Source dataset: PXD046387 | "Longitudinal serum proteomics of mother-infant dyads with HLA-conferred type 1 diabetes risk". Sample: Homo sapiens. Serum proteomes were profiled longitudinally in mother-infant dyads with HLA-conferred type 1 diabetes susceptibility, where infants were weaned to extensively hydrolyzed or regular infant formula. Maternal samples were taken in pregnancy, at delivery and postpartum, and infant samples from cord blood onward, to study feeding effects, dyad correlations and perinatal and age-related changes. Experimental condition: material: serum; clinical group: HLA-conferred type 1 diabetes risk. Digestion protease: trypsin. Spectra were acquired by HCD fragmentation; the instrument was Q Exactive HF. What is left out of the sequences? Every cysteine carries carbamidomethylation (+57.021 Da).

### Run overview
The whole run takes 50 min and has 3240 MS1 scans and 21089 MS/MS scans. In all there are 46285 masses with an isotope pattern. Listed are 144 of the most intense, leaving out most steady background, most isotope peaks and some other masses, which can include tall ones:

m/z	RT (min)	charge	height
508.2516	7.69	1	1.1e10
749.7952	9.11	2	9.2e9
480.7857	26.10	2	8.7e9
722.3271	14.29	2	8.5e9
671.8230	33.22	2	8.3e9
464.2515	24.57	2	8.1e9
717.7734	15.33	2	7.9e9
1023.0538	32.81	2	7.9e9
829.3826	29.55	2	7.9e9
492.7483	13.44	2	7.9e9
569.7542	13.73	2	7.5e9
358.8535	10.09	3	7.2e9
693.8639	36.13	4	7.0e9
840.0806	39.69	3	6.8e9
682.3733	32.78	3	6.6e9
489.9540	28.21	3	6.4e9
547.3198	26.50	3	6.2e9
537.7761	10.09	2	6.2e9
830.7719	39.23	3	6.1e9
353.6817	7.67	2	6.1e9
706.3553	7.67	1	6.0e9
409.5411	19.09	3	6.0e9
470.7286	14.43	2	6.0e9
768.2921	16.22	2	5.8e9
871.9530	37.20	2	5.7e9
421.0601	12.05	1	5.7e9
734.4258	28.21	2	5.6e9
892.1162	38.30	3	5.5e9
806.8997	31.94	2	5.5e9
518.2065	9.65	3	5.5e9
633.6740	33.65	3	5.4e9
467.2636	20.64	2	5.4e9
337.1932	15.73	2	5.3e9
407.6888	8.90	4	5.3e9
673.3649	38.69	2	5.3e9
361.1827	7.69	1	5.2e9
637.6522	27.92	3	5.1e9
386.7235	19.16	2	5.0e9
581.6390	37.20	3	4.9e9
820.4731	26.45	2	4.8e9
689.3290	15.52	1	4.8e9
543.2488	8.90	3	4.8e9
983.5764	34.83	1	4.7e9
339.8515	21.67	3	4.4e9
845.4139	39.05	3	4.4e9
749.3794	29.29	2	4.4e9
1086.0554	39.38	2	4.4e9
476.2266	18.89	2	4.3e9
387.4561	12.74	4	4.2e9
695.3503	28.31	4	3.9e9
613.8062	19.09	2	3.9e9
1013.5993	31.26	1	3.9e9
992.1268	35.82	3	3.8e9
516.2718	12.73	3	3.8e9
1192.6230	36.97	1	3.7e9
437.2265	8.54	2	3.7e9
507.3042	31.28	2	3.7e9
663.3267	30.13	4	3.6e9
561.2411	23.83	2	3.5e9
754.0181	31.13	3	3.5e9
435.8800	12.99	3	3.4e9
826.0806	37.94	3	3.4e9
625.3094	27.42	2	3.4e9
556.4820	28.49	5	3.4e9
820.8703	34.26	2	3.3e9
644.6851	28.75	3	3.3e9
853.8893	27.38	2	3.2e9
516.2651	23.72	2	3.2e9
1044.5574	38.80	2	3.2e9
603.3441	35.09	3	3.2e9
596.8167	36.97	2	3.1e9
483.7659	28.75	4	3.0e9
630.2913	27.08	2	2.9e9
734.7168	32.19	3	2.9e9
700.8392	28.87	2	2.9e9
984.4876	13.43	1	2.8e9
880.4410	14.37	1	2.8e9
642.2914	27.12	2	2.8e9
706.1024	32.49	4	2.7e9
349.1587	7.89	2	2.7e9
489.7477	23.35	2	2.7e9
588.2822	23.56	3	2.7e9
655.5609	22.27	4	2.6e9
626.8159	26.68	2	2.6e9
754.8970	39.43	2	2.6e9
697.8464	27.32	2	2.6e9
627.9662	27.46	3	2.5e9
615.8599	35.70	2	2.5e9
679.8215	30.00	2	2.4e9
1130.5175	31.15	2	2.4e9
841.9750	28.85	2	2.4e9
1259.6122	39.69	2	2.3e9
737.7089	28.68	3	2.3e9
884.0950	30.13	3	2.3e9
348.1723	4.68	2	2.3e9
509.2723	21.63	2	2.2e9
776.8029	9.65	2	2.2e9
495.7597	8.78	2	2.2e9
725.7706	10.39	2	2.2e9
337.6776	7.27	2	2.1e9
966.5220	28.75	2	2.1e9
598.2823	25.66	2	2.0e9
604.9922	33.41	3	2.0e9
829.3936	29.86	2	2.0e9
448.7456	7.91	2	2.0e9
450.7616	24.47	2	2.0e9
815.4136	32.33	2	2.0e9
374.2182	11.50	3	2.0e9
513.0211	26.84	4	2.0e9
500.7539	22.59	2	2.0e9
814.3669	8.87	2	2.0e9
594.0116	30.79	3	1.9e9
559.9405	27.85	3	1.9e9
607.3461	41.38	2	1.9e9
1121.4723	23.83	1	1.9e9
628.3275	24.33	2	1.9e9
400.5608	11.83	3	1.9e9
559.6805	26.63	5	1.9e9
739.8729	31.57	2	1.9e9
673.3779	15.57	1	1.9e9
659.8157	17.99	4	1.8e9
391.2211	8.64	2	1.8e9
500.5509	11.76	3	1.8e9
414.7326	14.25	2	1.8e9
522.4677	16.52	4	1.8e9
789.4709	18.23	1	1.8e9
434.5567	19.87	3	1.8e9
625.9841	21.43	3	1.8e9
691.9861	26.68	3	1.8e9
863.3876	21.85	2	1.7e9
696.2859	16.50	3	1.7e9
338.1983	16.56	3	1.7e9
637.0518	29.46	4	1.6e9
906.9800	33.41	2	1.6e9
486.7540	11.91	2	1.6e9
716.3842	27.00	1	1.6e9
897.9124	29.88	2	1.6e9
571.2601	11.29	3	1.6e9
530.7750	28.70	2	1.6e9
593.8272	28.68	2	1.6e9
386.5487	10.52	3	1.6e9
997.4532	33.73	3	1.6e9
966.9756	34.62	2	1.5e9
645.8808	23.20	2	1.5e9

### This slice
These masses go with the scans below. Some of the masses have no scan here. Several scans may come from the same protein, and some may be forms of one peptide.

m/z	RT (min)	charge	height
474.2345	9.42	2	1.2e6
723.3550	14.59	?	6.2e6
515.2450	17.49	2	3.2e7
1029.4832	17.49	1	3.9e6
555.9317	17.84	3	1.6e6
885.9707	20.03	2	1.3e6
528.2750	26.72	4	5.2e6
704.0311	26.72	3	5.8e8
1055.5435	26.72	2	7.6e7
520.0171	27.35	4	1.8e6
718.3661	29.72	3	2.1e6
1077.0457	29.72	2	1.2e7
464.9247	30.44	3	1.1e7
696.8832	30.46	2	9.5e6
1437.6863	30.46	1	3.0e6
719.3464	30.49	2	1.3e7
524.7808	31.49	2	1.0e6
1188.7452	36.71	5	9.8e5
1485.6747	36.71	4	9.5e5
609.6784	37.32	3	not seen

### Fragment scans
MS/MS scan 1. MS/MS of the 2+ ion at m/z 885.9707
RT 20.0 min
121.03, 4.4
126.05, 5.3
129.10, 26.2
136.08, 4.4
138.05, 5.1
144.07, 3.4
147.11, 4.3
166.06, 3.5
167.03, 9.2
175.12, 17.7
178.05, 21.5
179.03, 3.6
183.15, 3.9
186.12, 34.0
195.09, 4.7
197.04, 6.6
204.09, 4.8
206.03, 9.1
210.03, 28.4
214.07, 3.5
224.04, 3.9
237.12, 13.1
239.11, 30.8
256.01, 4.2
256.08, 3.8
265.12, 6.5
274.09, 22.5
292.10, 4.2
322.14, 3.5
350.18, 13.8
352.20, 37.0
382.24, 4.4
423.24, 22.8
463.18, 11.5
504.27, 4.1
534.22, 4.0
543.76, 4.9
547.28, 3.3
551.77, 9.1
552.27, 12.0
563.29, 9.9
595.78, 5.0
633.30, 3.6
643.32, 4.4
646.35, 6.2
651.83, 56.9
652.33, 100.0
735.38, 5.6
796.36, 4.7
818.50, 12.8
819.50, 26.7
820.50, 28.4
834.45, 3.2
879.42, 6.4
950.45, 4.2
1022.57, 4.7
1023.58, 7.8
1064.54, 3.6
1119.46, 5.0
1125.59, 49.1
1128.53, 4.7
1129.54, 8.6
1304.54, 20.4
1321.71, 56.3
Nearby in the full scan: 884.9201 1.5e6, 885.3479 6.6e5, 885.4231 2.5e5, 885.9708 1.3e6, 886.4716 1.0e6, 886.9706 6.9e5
Fragment assignments:
| m/z | ion |
|---|---|
| 175.12 | y1 |
| 735.38 | y6 |
| 834.45 | y7 |
| 1125.59 | y10 |
| 563.29 | y10^2+ |
| 1321.71 | y12 |
| 265.12 | b2 |
| 322.14 | b3 |
| 547.28 | b5 |
| 646.35 | b6 |
| 237.12 | a2 |
| 382.24 | internal GKPV |
| 136.08 | Y immonium |
Call: TYGKPVPGHVTVSICR
Reliability: very strong, 99%
Other candidates: -
Protein: Alpha-2-macroglobulin (A2M, P01023)

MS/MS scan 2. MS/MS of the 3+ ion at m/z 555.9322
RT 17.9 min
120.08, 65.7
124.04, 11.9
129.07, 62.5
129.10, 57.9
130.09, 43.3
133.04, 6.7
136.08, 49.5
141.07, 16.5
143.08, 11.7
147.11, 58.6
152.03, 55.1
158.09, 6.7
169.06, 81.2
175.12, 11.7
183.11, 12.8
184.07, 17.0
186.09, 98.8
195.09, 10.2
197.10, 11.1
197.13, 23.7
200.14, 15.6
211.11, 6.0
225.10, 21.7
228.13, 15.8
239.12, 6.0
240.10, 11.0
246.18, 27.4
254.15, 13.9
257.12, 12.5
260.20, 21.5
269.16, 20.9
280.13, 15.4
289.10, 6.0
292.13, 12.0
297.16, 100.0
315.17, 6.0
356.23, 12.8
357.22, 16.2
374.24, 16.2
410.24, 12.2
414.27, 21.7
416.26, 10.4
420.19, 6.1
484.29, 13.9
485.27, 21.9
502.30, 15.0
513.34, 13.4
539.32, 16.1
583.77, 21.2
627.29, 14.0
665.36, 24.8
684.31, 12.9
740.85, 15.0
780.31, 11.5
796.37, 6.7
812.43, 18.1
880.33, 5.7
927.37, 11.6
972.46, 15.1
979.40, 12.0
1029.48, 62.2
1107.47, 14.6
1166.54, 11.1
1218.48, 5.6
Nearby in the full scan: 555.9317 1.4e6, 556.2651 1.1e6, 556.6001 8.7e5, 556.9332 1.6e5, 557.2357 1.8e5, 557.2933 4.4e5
Fragment assignments:
| m/z | ion |
|---|---|
| 147.11 | y1 |
| 246.18 | y2 |
| 374.24 | y3 |
| 502.30 | y4 |
| 665.36 | y5 |
| 812.43 | y6 |
| 972.46 | y7 |
| 1029.48 | y8 |
| 1166.54 | y9 |
| 583.77 | y9^2+ |
| 627.29 | y10^2+ |
| 684.31 | y11^2+ |
| 740.85 | y12^2+ |
| 186.09 | b2 |
| 129.10 | y1-H2O |
| 130.09 | y1-NH3 |
| 356.23 | y3-H2O |
| 357.22 | y3-NH3 |
| 484.29 | y4-H2O |
| 485.27 | y4-NH3 |
| 796.37 | y13-NH3^2+ |
| 169.06 | b2-NH3 |
| 158.09 | a2 |
| 195.09 | internal HG |
| 197.10 | internal SH-CO |
| 200.14 | internal LN-CO |
| 225.10 | internal SH |
| 228.13 | internal LN |
| 257.12 | internal QQ |
| 292.13 | internal YQ |
| 297.16 | internal LNS-H2O |
| 315.17 | internal LNS |
| 420.19 | internal YQQ |
| 120.08 | F immonium |
| 133.04 | C(cam) immonium |
| 136.08 | Y immonium |
Call: GQLNSHGCFYQQVK
Reliability: very strong, 99%
Other candidates: -
Protein: Alpha-2-macroglobulin (A2M, P01023)

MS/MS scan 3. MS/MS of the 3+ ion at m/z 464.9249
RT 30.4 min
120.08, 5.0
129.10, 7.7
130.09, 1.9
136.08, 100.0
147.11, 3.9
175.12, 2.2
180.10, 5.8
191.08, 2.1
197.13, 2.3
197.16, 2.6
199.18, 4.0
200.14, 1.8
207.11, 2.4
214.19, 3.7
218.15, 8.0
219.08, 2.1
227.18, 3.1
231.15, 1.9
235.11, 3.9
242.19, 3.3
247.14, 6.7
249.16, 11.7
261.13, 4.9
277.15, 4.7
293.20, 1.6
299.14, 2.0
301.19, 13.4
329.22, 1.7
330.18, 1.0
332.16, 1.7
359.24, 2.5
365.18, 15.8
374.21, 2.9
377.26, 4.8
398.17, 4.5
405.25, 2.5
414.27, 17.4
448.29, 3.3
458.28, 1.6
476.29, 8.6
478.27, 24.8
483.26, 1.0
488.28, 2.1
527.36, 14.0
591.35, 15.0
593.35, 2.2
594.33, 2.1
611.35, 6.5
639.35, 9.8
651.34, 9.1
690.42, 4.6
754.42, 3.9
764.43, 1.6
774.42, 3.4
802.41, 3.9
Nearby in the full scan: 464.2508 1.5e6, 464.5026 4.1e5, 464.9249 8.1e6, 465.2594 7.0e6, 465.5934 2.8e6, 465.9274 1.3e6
Fragment assignments:
| m/z | ion |
|---|---|
| 147.11 | y1 |
| 218.15 | y2 |
| 365.18 | y3 |
| 478.27 | y4 |
| 591.35 | y5 |
| 754.42 | y6 |
| 242.19 | b2 |
| 329.22 | b3 |
| 476.29 | b4 |
| 639.35 | b5 |
| 802.41 | b6 |
| 129.10 | y1-H2O |
| 130.09 | y1-NH3 |
| 200.14 | y2-H2O |
| 301.19 | y3-CH4SO |
| 414.27 | y4-CH4SO |
| 527.36 | y5-CH4SO |
| 690.42 | y6-CH4SO |
| 458.28 | b4-H2O |
| 214.19 | a2 |
| 448.29 | a4 |
| 611.35 | a5 |
| 774.42 | a6 |
| 191.08 | internal M[Oxidation]A-CO |
| 199.18 | internal LI-CO |
| 207.11 | internal SF-CO |
| 219.08 | internal M[Oxidation]A |
| 227.18 | internal LI |
| 235.11 | internal SF |
| 261.13 | internal IM[Oxidation] |
| 332.16 | internal IM[Oxidation]A |
| 374.21 | internal LIM[Oxidation] |
| 398.17 | internal SFY |
| 120.08 | F immonium |
| 136.08 | Y immonium |
Call: KLSFYYLIM[Oxidation]AK
Reliability: very strong, 99%
Other candidates: -
Protein: Alpha-2-macroglobulin (A2M, P01023)
Further peaks fit a co-eluting peptide: YLYEIAR [z=2] - y1 175.12, b2 277.15, y3 359.24, y4 488.28, y5 651.34, y6 764.43

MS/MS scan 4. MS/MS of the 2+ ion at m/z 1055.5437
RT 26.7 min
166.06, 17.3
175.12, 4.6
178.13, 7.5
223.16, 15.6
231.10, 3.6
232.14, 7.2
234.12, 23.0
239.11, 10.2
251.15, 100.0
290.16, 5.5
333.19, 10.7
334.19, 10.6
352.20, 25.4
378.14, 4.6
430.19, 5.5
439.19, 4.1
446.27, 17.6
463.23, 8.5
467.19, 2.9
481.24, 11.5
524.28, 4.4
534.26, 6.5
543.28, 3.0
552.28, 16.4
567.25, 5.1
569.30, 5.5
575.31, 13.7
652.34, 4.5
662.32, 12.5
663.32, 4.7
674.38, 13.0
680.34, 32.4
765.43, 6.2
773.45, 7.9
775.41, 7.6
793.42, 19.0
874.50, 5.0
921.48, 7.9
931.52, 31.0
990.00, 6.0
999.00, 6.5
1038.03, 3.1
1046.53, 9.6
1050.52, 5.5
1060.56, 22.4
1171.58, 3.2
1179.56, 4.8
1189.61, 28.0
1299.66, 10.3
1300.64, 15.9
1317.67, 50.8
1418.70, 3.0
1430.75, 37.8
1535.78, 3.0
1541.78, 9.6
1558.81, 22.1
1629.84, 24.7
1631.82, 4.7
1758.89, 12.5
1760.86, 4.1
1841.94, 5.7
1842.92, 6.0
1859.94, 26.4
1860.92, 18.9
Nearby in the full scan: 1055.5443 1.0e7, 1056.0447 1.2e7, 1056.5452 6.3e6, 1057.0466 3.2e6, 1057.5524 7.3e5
Fragment assignments:
| m/z | ion |
|---|---|
| 175.12 | y1 |
| 232.14 | y2 |
| 333.19 | y3 |
| 446.27 | y4 |
| 575.31 | y5 |
| 674.38 | y6 |
| 773.45 | y7 |
| 874.50 | y8 |
| 931.52 | y9 |
| 1060.56 | y10 |
| 1189.61 | y11 |
| 1317.67 | y12 |
| 1430.75 | y13 |
| 1558.81 | y14 |
| 1629.84 | y15 |
| 1758.89 | y16 |
| 1859.94 | y17 |
| 999.00 | y18^2+ |
| 251.15 | b2 |
| 352.20 | b3 |
| 481.24 | b4 |
| 552.28 | b5 |
| 680.34 | b6 |
| 793.42 | b7 |
| 921.48 | b8 |
| 1050.52 | b9 |
| 1179.56 | b10 |
| 1535.78 | b14 |
| 1299.66 | y12-H2O |
| 1300.64 | y12-NH3 |
| 1541.78 | y14-NH3 |
| 1842.92 | y17-NH3 |
| 990.00 | y18-H2O^2+ |
| 334.19 | b3-H2O |
| 463.23 | b4-H2O |
| 534.26 | b5-H2O |
| 662.32 | b6-H2O |
| 775.41 | b7-H2O |
| 1418.70 | b13-H2O |
| 1760.86 | b16-NH3 |
| 1860.92 | b17-H2O |
| 223.16 | a2 |
| 524.28 | a5 |
| 652.34 | a6 |
| 765.43 | a7 |
| 1046.53 | precursor-H2O^2+ |
| 231.10 | internal TE |
| 239.11 | internal HT |
| 430.19 | internal TEAQ |
| 439.19 | internal HTEA |
Call: LHTEAQIQEEGTVVELTGR
Reliability: very strong, 99%
Other candidates: -
Protein: Alpha-2-macroglobulin (A2M, P01023)

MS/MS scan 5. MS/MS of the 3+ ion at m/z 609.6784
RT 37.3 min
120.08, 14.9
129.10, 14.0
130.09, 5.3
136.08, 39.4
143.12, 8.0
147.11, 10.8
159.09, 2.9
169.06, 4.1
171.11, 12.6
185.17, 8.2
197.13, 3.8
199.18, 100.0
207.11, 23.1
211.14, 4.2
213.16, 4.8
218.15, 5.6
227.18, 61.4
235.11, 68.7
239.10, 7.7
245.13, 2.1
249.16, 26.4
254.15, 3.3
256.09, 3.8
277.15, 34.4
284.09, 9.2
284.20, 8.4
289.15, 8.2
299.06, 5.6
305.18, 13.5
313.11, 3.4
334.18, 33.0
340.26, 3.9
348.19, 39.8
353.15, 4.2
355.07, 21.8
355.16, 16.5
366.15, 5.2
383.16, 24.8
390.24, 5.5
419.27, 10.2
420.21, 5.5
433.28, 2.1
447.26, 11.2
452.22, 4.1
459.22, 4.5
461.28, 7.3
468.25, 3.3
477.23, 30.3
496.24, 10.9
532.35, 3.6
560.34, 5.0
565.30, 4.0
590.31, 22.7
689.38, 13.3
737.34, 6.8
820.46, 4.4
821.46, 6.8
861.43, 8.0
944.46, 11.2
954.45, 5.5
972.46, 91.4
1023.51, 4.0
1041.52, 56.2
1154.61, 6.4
Fragment assignments:
| m/z | ion |
|---|---|
| 147.11 | y1 |
| 218.15 | y2 |
| 305.18 | y3 |
| 420.21 | y4 |
| 477.23 | y5 |
| 590.31 | y6 |
| 689.38 | y7 |
| 861.43 | y9 |
| 944.46 | y10 |
| 1041.52 | y11 |
| 1154.61 | y12 |
| 227.18 | b2 |
| 340.26 | b3 |
| 129.10 | y1-H2O |
| 130.09 | y1-NH3 |
| 459.22 | y5-H2O |
| 1023.51 | y11-H2O |
| 199.18 | a2 |
| 256.09 | internal T[Dehydrated]GD |
| 284.20 | internal AVL |
| 334.18 | internal YAV |
| 348.19 | internal IYA |
| 353.15 | internal PT[Dehydrated]GD |
| 355.16 | internal T[Dehydrated]GDV |
| 390.24 | internal LIY |
| 447.26 | internal IYAV |
| 452.22 | internal PT[Dehydrated]GDV |
| 461.28 | internal LIYA |
| 565.30 | internal PT[Dehydrated]GDVI |
| 136.08 | Y immonium |
Call: LLIYAVLPT[Dehydrated]GDVIGDSAK
Reliability: moderate, 80%
Other candidates: LLIYAVLPTGD[Dehydrated]VIGDSAK - very weak, 5%
The doubt is over which residue is modified.
Protein: Alpha-2-macroglobulin (A2M, P01023)

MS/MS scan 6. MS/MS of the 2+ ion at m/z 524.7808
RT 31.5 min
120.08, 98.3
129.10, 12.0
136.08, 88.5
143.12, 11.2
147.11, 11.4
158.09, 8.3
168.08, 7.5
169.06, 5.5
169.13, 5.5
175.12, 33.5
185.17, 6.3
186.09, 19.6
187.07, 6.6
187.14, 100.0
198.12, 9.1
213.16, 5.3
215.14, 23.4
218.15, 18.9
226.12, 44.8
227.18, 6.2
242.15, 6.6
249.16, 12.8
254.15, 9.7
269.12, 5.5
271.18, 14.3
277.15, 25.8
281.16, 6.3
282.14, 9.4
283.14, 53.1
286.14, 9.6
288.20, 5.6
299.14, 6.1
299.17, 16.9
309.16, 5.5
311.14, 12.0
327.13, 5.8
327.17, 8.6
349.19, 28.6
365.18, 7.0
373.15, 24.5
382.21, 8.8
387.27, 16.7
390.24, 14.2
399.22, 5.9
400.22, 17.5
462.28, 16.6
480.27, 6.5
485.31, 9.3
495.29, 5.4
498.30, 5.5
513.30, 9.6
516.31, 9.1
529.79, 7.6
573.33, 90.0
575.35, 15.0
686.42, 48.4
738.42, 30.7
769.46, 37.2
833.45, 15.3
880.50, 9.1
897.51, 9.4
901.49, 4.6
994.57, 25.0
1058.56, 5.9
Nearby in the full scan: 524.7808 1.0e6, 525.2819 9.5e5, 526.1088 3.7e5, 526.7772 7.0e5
Fragment assignments:
| m/z | ion |
|---|---|
| 147.11 | y1 |
| 218.15 | y2 |
| 349.19 | y3 |
| 462.28 | y4 |
| 738.42 | y6 |
| 901.49 | y7 |
| 311.14 | b2 |
| 129.10 | y1-H2O |
| 283.14 | a2 |
| 390.24 | internal YLI |
| 120.08 | F immonium |
| 136.08 | Y immonium |
Call: FYYLIMAK
Reliability: very strong, 98%
Other candidates: -
Protein: Alpha-2-macroglobulin (A2M, P01023)

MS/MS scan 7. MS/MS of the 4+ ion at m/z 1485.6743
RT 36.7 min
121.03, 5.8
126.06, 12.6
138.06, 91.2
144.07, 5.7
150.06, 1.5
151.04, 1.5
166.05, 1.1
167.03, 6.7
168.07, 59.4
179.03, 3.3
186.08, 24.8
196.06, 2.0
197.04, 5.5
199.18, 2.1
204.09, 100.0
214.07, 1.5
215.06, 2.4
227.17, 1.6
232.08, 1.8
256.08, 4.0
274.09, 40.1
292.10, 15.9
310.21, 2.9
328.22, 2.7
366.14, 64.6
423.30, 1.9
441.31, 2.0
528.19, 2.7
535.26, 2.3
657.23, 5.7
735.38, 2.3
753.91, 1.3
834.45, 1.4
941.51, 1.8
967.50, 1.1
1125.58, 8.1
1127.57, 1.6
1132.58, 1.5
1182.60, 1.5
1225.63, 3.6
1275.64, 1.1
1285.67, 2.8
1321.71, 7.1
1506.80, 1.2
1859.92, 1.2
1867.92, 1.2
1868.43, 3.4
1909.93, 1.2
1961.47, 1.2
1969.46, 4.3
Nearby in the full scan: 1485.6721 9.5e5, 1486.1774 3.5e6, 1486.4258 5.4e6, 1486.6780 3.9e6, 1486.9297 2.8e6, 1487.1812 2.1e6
Fragment assignments:
| m/z | ion |
|---|---|
| 535.26 | y4 |
| 735.38 | y6 |
| 834.45 | y7 |
| 1125.58 | y10 |
| 1321.71 | y12 |
| 1506.80 | y14 |
| 753.91 | y14^2+ |
| 967.50 | y17^2+ |
| 1132.58 | y20^2+ |
| 1225.63 | y22^2+ |
| 227.17 | b2 |
| 328.22 | b3 |
| 441.31 | b4 |
| 941.51 | b8 |
| 1285.67 | b11 |
| 310.21 | b3-H2O |
| 423.30 | b4-H2O |
| 199.18 | a2 |
| 138.06 | HexNAc fragment oxonium |
| 144.07 | HexNAc fragment oxonium |
| 168.07 | HexNAc-2H2O oxonium |
| 186.08 | HexNAc-H2O oxonium |
| 204.09 | HexNAc oxonium |
| 274.09 | NeuAc-H2O oxonium |
| 292.10 | NeuAc oxonium |
| 366.14 | HexHexNAc oxonium |
| 528.19 | Hex2HexNAc oxonium |
| 657.23 | HexHexNAcNeuAc oxonium |
| 1867.92 | Y0^2+ |
| 1969.46 | Y1^2+ |
| 1868.43 | Y0^2+ isotope |
Call: IITILEEEMN[Glycan:HexNAc4Hex5NeuAc2]VSVCGLYTYGKPVPGHVTVSICR
Reliability: strong, 90%
Other candidates: -
Protein: Alpha-2-macroglobulin (A2M, P01023)

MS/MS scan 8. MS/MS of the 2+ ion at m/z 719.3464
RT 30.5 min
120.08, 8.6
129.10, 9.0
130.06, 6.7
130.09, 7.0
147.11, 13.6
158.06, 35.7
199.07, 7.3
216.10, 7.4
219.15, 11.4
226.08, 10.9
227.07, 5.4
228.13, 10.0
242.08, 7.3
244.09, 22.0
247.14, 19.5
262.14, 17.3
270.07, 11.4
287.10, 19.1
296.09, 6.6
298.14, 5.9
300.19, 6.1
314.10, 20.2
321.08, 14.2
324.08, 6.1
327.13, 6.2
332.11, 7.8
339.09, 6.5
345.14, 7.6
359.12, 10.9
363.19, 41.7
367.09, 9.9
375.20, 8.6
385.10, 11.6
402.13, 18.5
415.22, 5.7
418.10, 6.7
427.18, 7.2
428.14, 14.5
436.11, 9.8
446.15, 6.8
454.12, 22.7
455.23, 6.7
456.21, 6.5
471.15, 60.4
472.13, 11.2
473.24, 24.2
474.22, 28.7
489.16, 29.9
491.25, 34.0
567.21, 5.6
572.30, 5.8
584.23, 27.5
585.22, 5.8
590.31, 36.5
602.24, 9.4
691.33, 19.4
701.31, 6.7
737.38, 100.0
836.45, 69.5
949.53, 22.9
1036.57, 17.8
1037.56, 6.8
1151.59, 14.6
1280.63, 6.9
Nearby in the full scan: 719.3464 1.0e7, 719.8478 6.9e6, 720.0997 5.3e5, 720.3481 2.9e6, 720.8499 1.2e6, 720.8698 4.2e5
Fragment assignments:
| m/z | ion |
|---|---|
| 147.11 | y1 |
| 262.14 | y2 |
| 363.19 | y3 |
| 491.25 | y4 |
| 590.31 | y5 |
| 737.38 | y6 |
| 836.45 | y7 |
| 949.53 | y8 |
| 1036.57 | y9 |
| 1151.59 | y10 |
| 1280.63 | y11 |
| 158.06 | b1 |
| 287.10 | b2 |
| 402.13 | b3 |
| 489.16 | b4 |
| 602.24 | b5 |
| 701.31 | b6 |
| 129.10 | y1-H2O |
| 130.09 | y1-NH3 |
| 473.24 | y4-H2O |
| 474.22 | y4-NH3 |
| 572.30 | y5-H2O |
| 270.07 | b2-NH3 |
| 385.10 | b3-NH3 |
| 471.15 | b4-H2O |
| 472.13 | b4-NH3 |
| 584.23 | b5-H2O |
| 130.06 | a1 |
| 219.15 | internal VF-CO |
| 228.13 | internal VQ |
| 247.14 | internal VF |
| 300.19 | internal SLV |
| 314.10 | internal EDS-H2O |
| 327.13 | internal QTD-H2O |
| 332.11 | internal EDS |
| 345.14 | internal QTD |
| 375.20 | internal FVQ |
| 415.22 | internal DSLV |
| 120.08 | F immonium |
Call: [Carbamyl]-NEDSLVFVQTDK
Reliability: strong, 90%
Other candidates: -
Protein: Alpha-2-macroglobulin (A2M, P01023)

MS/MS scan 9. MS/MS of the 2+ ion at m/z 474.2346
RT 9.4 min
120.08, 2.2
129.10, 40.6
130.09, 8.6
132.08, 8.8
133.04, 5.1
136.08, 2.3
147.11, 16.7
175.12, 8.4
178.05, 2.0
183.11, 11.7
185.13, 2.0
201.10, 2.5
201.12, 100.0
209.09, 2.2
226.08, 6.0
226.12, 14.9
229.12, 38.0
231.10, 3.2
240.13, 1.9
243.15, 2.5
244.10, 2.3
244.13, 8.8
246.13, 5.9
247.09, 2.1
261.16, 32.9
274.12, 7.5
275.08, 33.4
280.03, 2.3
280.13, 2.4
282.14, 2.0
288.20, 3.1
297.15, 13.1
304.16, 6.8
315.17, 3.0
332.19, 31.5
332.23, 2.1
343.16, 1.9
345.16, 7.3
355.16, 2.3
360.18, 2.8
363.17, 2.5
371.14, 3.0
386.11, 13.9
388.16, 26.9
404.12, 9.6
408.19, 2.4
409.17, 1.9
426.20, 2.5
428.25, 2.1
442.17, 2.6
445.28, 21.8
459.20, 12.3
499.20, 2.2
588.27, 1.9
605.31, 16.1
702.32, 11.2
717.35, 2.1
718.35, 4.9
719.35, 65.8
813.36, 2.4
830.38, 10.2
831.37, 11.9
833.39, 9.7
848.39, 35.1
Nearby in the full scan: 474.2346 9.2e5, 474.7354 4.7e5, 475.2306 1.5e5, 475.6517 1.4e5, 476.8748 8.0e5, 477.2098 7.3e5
Fragment assignments:
| m/z | ion |
|---|---|
| 147.11 | y1 |
| 261.16 | y2 |
| 332.19 | y3 |
| 445.28 | y4 |
| 605.31 | y5 |
| 719.35 | y6 |
| 360.18 | y6^2+ |
| 848.39 | y7 |
| 229.12 | b2 |
| 343.16 | b3 |
| 129.10 | y1-H2O |
| 130.09 | y1-NH3 |
| 243.15 | y2-H2O |
| 244.13 | y2-NH3 |
| 428.25 | y4-NH3 |
| 702.32 | y6-NH3 |
| 830.38 | y7-H2O |
| 831.37 | y7-NH3 |
| 201.12 | a2 |
| 315.17 | a3 |
| 185.13 | internal LA |
| 246.13 | internal CL-CO |
| 247.09 | internal NC-CO |
| 274.12 | internal CL |
| 275.08 | internal NC |
| 345.16 | internal CLA |
| 386.11 | internal ENC-H2O |
| 388.16 | internal NCL |
| 404.12 | internal ENC |
| 459.20 | internal NCLA |
| 133.04 | C(cam) immonium |
Call: VENCLANK
Reliability: very strong, 99%
Other candidates: -
Protein: Alpha-2-macroglobulin (A2M, P01023)

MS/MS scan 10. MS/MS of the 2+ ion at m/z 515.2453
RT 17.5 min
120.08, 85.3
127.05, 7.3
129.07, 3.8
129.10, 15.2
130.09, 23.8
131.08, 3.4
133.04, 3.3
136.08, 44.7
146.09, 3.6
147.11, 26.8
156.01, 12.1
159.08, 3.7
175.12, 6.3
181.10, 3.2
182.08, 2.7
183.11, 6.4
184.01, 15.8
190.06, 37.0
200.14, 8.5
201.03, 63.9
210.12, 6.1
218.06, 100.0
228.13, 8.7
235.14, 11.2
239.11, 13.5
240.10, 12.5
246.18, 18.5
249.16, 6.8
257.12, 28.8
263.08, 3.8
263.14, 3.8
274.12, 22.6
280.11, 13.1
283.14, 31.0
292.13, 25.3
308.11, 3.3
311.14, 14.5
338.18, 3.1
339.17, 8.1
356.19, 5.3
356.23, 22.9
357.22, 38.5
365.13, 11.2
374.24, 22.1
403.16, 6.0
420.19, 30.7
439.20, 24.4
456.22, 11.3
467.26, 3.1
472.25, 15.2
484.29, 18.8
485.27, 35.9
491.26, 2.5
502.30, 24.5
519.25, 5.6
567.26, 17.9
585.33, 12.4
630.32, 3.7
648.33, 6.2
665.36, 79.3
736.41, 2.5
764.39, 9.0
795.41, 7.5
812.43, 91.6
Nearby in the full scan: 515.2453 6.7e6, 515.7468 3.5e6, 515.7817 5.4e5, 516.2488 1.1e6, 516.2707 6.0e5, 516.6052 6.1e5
Compared with scan 2, this peptide measures about 636.30 Da lighter. Recurring here: that scan's y1, y2, y3, y4, y5 and y6.
Fragment assignments:
| m/z | ion |
|---|---|
| 147.11 | y1 |
| 246.18 | y2 |
| 374.24 | y3 |
| 502.30 | y4 |
| 665.36 | y5 |
| 812.43 | y6 |
| 218.06 | b2 |
| 365.13 | b3 |
| 129.10 | y1-H2O |
| 130.09 | y1-NH3 |
| 357.22 | y3-NH3 |
| 484.29 | y4-H2O |
| 485.27 | y4-NH3 |
| 795.41 | y6-NH3 |
| 190.06 | a2 |
| 200.14 | internal QV-CO |
| 228.13 | internal QV |
| 257.12 | internal QQ |
| 280.11 | internal CF-CO |
| 283.14 | internal FY-CO |
| 292.13 | internal YQ |
| 308.11 | internal CF |
| 311.14 | internal FY |
| 356.19 | internal QQV |
| 420.19 | internal YQQ |
| 439.20 | internal FYQ |
| 519.25 | internal YQQV |
| 567.26 | internal FYQQ |
| 120.08 | F immonium |
| 133.04 | C(cam) immonium |
| 136.08 | Y immonium |
Call: GCFYQQVK
Reliability: very strong, 99%
Other candidates: -
Protein: Alpha-2-macroglobulin (A2M, P01023)

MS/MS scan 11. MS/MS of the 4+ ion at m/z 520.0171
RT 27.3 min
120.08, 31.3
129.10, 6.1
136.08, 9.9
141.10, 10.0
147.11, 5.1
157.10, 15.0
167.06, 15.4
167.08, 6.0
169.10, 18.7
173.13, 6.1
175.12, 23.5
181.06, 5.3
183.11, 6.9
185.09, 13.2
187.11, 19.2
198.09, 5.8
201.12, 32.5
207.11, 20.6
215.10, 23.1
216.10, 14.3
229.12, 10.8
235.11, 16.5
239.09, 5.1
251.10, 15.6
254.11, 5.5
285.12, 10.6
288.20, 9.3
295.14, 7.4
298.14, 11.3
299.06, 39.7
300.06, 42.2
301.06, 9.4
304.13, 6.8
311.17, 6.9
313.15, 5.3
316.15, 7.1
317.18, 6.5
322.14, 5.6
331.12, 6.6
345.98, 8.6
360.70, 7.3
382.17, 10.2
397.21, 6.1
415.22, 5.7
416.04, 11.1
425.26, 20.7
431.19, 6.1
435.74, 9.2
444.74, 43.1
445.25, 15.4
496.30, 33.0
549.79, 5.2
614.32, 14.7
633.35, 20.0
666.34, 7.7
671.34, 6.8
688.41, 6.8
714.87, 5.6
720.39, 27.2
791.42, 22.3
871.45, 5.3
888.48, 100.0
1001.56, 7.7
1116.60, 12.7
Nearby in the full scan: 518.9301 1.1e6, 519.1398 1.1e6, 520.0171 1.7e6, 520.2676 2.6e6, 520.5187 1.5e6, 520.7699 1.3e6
Fragment assignments:
| m/z | ion |
|---|---|
| 175.12 | y1 |
| 288.20 | y2 |
| 425.26 | y3 |
| 496.30 | y4 |
| 633.35 | y5 |
| 317.18 | y5^2+ |
| 720.39 | y6 |
| 360.70 | y6^2+ |
| 791.42 | y7 |
| 888.48 | y8 |
| 444.74 | y8^2+ |
| 1001.56 | y9 |
| 1116.60 | y10 |
| 666.34 | y12^2+ |
| 714.87 | y13^2+ |
| 215.10 | b2 |
| 415.22 | b4 |
| 871.45 | y8-NH3 |
| 435.74 | y8-H2O^2+ |
| 549.79 | y10-H2O^2+ |
| 614.32 | y11-NH3^2+ |
| 397.21 | b4-H2O |
| 187.11 | a2 |
| 141.10 | internal PA-CO |
| 157.10 | internal SP-CO |
| 167.08 | internal SP-H2O |
| 169.10 | internal PA |
| 173.13 | internal LS-CO |
| 183.11 | internal LS-H2O |
| 185.09 | internal SP |
| 198.09 | internal SQ-H2O |
| 201.12 | internal LS |
| 207.11 | internal SF-CO |
| 216.10 | internal SQ |
| 229.12 | internal DL |
| 235.11 | internal SF |
| 295.14 | internal PSQ-H2O |
| 304.13 | internal SFS-H2O |
| 313.15 | internal PSQ |
| 322.14 | internal SFS |
| 331.12 | internal SQS[Formyl] |
| 120.08 | F immonium |
Call: VDLSFSPSQS[Formyl]LPASHAHLR
Reliability: moderate, 75%
Other candidates: VDLSFSPS[Formyl]QSLPASHAHLR - very weak, 15%
The doubt is over which residue is modified.
Protein: Alpha-2-macroglobulin (A2M, P01023)

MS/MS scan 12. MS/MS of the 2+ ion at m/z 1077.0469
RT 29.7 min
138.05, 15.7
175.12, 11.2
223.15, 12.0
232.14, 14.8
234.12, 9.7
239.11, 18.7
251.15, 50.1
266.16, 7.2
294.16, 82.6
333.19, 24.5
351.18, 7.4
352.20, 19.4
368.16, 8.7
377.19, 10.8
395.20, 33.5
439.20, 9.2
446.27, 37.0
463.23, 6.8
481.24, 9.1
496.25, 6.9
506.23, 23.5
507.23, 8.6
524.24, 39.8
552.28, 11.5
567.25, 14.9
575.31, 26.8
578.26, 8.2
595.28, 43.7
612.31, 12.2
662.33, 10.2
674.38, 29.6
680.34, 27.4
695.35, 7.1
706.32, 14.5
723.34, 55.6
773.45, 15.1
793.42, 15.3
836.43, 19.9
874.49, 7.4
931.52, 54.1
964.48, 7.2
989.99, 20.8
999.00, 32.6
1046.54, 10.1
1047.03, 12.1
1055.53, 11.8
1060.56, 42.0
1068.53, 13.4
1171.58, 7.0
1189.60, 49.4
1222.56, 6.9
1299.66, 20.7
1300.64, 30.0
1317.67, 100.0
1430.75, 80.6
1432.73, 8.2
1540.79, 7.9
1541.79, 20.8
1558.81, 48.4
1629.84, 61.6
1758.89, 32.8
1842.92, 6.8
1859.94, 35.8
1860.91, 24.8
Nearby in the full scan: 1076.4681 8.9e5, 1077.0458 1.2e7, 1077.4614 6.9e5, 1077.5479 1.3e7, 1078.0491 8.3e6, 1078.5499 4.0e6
Compared with scan 4, the neutral mass is about 43.01 Da heavier. Recurring here: that scan's y11, y12, y13, y14, y15, y16, y17 and y18^2+. Shifted by that mass: scan 4's b2 to 294.16, b3 to 395.20, b4 to 524.24, b5 to 595.28, b6 to 723.34.
Fragment assignments:
| m/z | ion |
|---|---|
| 175.12 | y1 |
| 232.14 | y2 |
| 333.19 | y3 |
| 446.27 | y4 |
| 575.31 | y5 |
| 674.38 | y6 |
| 773.45 | y7 |
| 874.49 | y8 |
| 931.52 | y9 |
| 1060.56 | y10 |
| 1189.60 | y11 |
| 1317.67 | y12 |
| 1430.75 | y13 |
| 1558.81 | y14 |
| 1629.84 | y15 |
| 1758.89 | y16 |
| 1859.94 | y17 |
| 999.00 | y18^2+ |
| 294.16 | b2 |
| 395.20 | b3 |
| 524.24 | b4 |
| 595.28 | b5 |
| 723.34 | b6 |
| 836.43 | b7 |
| 964.48 | b8 |
| 1222.56 | b10 |
| 989.99 | b18^2+ |
| 1299.66 | y12-H2O |
| 1300.64 | y12-NH3 |
| 1540.79 | y14-H2O |
| 1541.79 | y14-NH3 |
| 1842.92 | y17-NH3 |
| 377.19 | b3-H2O |
| 506.23 | b4-H2O |
| 706.32 | b6-NH3 |
| 266.16 | a2 |
| 496.25 | a4 |
| 695.35 | a6 |
| 1068.53 | precursor-NH3^2+ |
| 239.11 | internal HT |
| 368.16 | internal HTE |
| 439.20 | internal HTEA |
Call: [Carbamyl]-LHTEAQIQEEGTVVELTGR
Reliability: strong, 90%
Other candidates: -
Protein: Alpha-2-macroglobulin (A2M, P01023)

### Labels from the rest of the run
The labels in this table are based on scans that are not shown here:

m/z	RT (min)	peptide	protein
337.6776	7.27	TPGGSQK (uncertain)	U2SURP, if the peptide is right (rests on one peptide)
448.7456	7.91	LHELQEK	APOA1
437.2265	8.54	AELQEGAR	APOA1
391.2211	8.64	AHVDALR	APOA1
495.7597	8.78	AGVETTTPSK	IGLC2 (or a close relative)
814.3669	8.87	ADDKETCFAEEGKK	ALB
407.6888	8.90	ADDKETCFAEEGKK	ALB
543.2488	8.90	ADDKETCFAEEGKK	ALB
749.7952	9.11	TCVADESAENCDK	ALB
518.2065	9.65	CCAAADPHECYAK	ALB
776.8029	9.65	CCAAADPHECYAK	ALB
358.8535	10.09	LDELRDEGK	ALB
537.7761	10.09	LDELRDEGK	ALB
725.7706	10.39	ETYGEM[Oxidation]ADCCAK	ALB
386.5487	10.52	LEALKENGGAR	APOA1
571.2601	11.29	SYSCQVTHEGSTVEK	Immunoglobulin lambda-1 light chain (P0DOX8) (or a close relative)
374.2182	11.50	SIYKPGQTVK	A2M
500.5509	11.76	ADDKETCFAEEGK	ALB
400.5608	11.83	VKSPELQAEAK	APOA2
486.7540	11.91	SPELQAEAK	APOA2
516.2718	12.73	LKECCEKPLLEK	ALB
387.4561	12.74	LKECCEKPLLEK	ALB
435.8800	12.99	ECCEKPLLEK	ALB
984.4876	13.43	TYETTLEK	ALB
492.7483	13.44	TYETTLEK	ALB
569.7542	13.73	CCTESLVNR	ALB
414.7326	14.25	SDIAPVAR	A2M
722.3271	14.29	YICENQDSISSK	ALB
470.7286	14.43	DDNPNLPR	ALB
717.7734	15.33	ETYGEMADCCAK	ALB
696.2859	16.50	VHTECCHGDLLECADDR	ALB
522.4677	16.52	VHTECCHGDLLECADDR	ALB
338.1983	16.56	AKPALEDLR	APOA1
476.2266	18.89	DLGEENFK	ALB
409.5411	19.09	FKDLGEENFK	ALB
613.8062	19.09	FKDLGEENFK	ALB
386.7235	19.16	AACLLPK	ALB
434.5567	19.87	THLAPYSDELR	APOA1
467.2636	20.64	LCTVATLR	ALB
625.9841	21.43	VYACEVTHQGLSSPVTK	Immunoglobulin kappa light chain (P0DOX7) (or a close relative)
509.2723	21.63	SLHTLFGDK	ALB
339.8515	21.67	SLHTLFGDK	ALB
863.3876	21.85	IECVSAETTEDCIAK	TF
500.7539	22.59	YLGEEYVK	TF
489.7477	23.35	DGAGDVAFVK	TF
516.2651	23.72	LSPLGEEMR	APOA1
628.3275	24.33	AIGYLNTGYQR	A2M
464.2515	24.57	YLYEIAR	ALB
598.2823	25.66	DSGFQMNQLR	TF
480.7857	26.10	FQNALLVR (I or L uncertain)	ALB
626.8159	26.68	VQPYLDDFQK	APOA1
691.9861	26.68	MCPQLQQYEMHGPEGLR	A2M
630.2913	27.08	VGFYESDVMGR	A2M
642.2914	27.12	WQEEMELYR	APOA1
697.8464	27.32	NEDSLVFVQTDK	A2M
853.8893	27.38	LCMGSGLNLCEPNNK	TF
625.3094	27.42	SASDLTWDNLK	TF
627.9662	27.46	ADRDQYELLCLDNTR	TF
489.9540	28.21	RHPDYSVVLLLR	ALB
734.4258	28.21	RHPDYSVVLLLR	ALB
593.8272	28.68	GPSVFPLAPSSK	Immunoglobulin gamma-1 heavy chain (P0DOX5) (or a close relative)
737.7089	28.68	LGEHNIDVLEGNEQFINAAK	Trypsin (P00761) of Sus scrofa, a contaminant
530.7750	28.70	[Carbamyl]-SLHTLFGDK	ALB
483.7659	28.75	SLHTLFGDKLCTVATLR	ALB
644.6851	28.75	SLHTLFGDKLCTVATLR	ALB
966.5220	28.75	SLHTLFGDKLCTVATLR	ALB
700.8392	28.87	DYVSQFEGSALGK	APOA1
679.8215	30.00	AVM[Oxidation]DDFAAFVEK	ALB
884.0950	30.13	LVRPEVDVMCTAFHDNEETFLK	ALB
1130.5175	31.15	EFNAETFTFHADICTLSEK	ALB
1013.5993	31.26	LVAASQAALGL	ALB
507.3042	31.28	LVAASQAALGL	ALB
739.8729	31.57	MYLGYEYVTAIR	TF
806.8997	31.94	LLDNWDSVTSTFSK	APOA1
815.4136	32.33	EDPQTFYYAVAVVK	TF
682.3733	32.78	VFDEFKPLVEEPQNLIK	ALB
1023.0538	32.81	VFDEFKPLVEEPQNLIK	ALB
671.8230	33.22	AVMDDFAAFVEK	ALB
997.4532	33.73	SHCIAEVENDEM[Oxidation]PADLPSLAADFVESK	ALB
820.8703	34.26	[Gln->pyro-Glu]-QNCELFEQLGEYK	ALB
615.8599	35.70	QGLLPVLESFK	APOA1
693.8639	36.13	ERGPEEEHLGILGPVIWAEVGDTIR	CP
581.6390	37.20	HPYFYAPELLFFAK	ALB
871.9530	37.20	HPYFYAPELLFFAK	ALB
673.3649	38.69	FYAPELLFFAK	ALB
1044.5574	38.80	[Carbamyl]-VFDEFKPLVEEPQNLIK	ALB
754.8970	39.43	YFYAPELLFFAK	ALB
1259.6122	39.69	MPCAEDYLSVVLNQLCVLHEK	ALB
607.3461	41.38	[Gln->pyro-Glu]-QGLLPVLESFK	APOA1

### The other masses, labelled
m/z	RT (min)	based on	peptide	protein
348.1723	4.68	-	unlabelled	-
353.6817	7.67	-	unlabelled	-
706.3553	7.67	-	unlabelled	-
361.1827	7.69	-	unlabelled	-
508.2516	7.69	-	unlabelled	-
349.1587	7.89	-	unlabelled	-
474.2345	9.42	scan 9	VENCLANK	A2M
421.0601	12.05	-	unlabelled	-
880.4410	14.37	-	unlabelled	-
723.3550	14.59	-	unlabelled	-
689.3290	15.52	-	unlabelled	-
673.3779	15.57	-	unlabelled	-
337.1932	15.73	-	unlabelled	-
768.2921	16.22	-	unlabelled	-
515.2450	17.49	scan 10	GCFYQQVK	A2M
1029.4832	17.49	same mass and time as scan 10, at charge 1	GCFYQQVK	A2M
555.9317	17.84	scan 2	GQLNSHGCFYQQVK	A2M
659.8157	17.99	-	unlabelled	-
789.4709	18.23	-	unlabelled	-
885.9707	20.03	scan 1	TYGKPVPGHVTVSICR	A2M
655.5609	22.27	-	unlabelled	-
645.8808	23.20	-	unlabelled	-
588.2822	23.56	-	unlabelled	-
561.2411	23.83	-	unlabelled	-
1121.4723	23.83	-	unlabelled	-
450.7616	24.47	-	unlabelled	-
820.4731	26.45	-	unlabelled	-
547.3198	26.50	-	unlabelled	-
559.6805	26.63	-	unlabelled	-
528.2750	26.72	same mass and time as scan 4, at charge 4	LHTEAQIQEEGTVVELTGR	A2M
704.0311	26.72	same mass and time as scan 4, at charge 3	LHTEAQIQEEGTVVELTGR	A2M
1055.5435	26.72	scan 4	LHTEAQIQEEGTVVELTGR	A2M
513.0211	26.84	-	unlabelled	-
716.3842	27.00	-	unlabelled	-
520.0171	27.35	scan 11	VDLSFSPSQS[Formyl]LPASHAHLR (site uncertain)	A2M
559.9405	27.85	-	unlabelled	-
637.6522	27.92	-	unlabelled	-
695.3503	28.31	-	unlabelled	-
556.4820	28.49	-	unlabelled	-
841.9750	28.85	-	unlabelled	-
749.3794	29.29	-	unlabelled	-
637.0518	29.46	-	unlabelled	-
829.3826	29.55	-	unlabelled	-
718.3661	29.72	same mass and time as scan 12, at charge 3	[Carbamyl]-LHTEAQIQEEGTVVELTGR	A2M
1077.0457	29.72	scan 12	[Carbamyl]-LHTEAQIQEEGTVVELTGR	A2M
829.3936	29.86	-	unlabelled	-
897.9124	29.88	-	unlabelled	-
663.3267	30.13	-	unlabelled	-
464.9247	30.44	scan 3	KLSFYYLIM[Oxidation]AK	A2M
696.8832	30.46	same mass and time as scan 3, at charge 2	KLSFYYLIM[Oxidation]AK	A2M
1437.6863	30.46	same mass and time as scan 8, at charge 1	[Carbamyl]-NEDSLVFVQTDK	A2M
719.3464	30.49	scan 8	[Carbamyl]-NEDSLVFVQTDK	A2M
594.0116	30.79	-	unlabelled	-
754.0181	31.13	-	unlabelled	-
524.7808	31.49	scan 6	FYYLIMAK	A2M
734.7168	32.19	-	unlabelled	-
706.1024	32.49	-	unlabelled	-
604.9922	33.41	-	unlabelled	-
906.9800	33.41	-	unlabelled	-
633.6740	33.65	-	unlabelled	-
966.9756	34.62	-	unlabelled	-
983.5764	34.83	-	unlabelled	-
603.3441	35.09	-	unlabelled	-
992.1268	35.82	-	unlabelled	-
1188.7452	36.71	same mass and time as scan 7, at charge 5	IITILEEEMN[Glycan:HexNAc4Hex5NeuAc2]VSVCGLYTYGKPVPGHVTVSICR	A2M
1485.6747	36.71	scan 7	IITILEEEMN[Glycan:HexNAc4Hex5NeuAc2]VSVCGLYTYGKPVPGHVTVSICR	A2M
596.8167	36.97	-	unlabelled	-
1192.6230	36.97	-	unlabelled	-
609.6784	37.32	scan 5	LLIYAVLPT[Dehydrated]GDVIGDSAK (site uncertain)	A2M
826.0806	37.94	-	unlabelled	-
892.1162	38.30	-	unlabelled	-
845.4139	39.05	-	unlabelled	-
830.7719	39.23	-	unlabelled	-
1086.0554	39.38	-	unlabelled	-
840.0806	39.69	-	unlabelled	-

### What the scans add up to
- Scans 1, 2, 3, 4, 5, 6, 7, 8, 9, 10, 11 and 12: 11 peptides of Alpha-2-macroglobulin (A2M, P01023). These scans cover residues 124-135, 238-270, 292-305, 320-338, 492-502, 540-557 and 560-586 of its 1474 residues.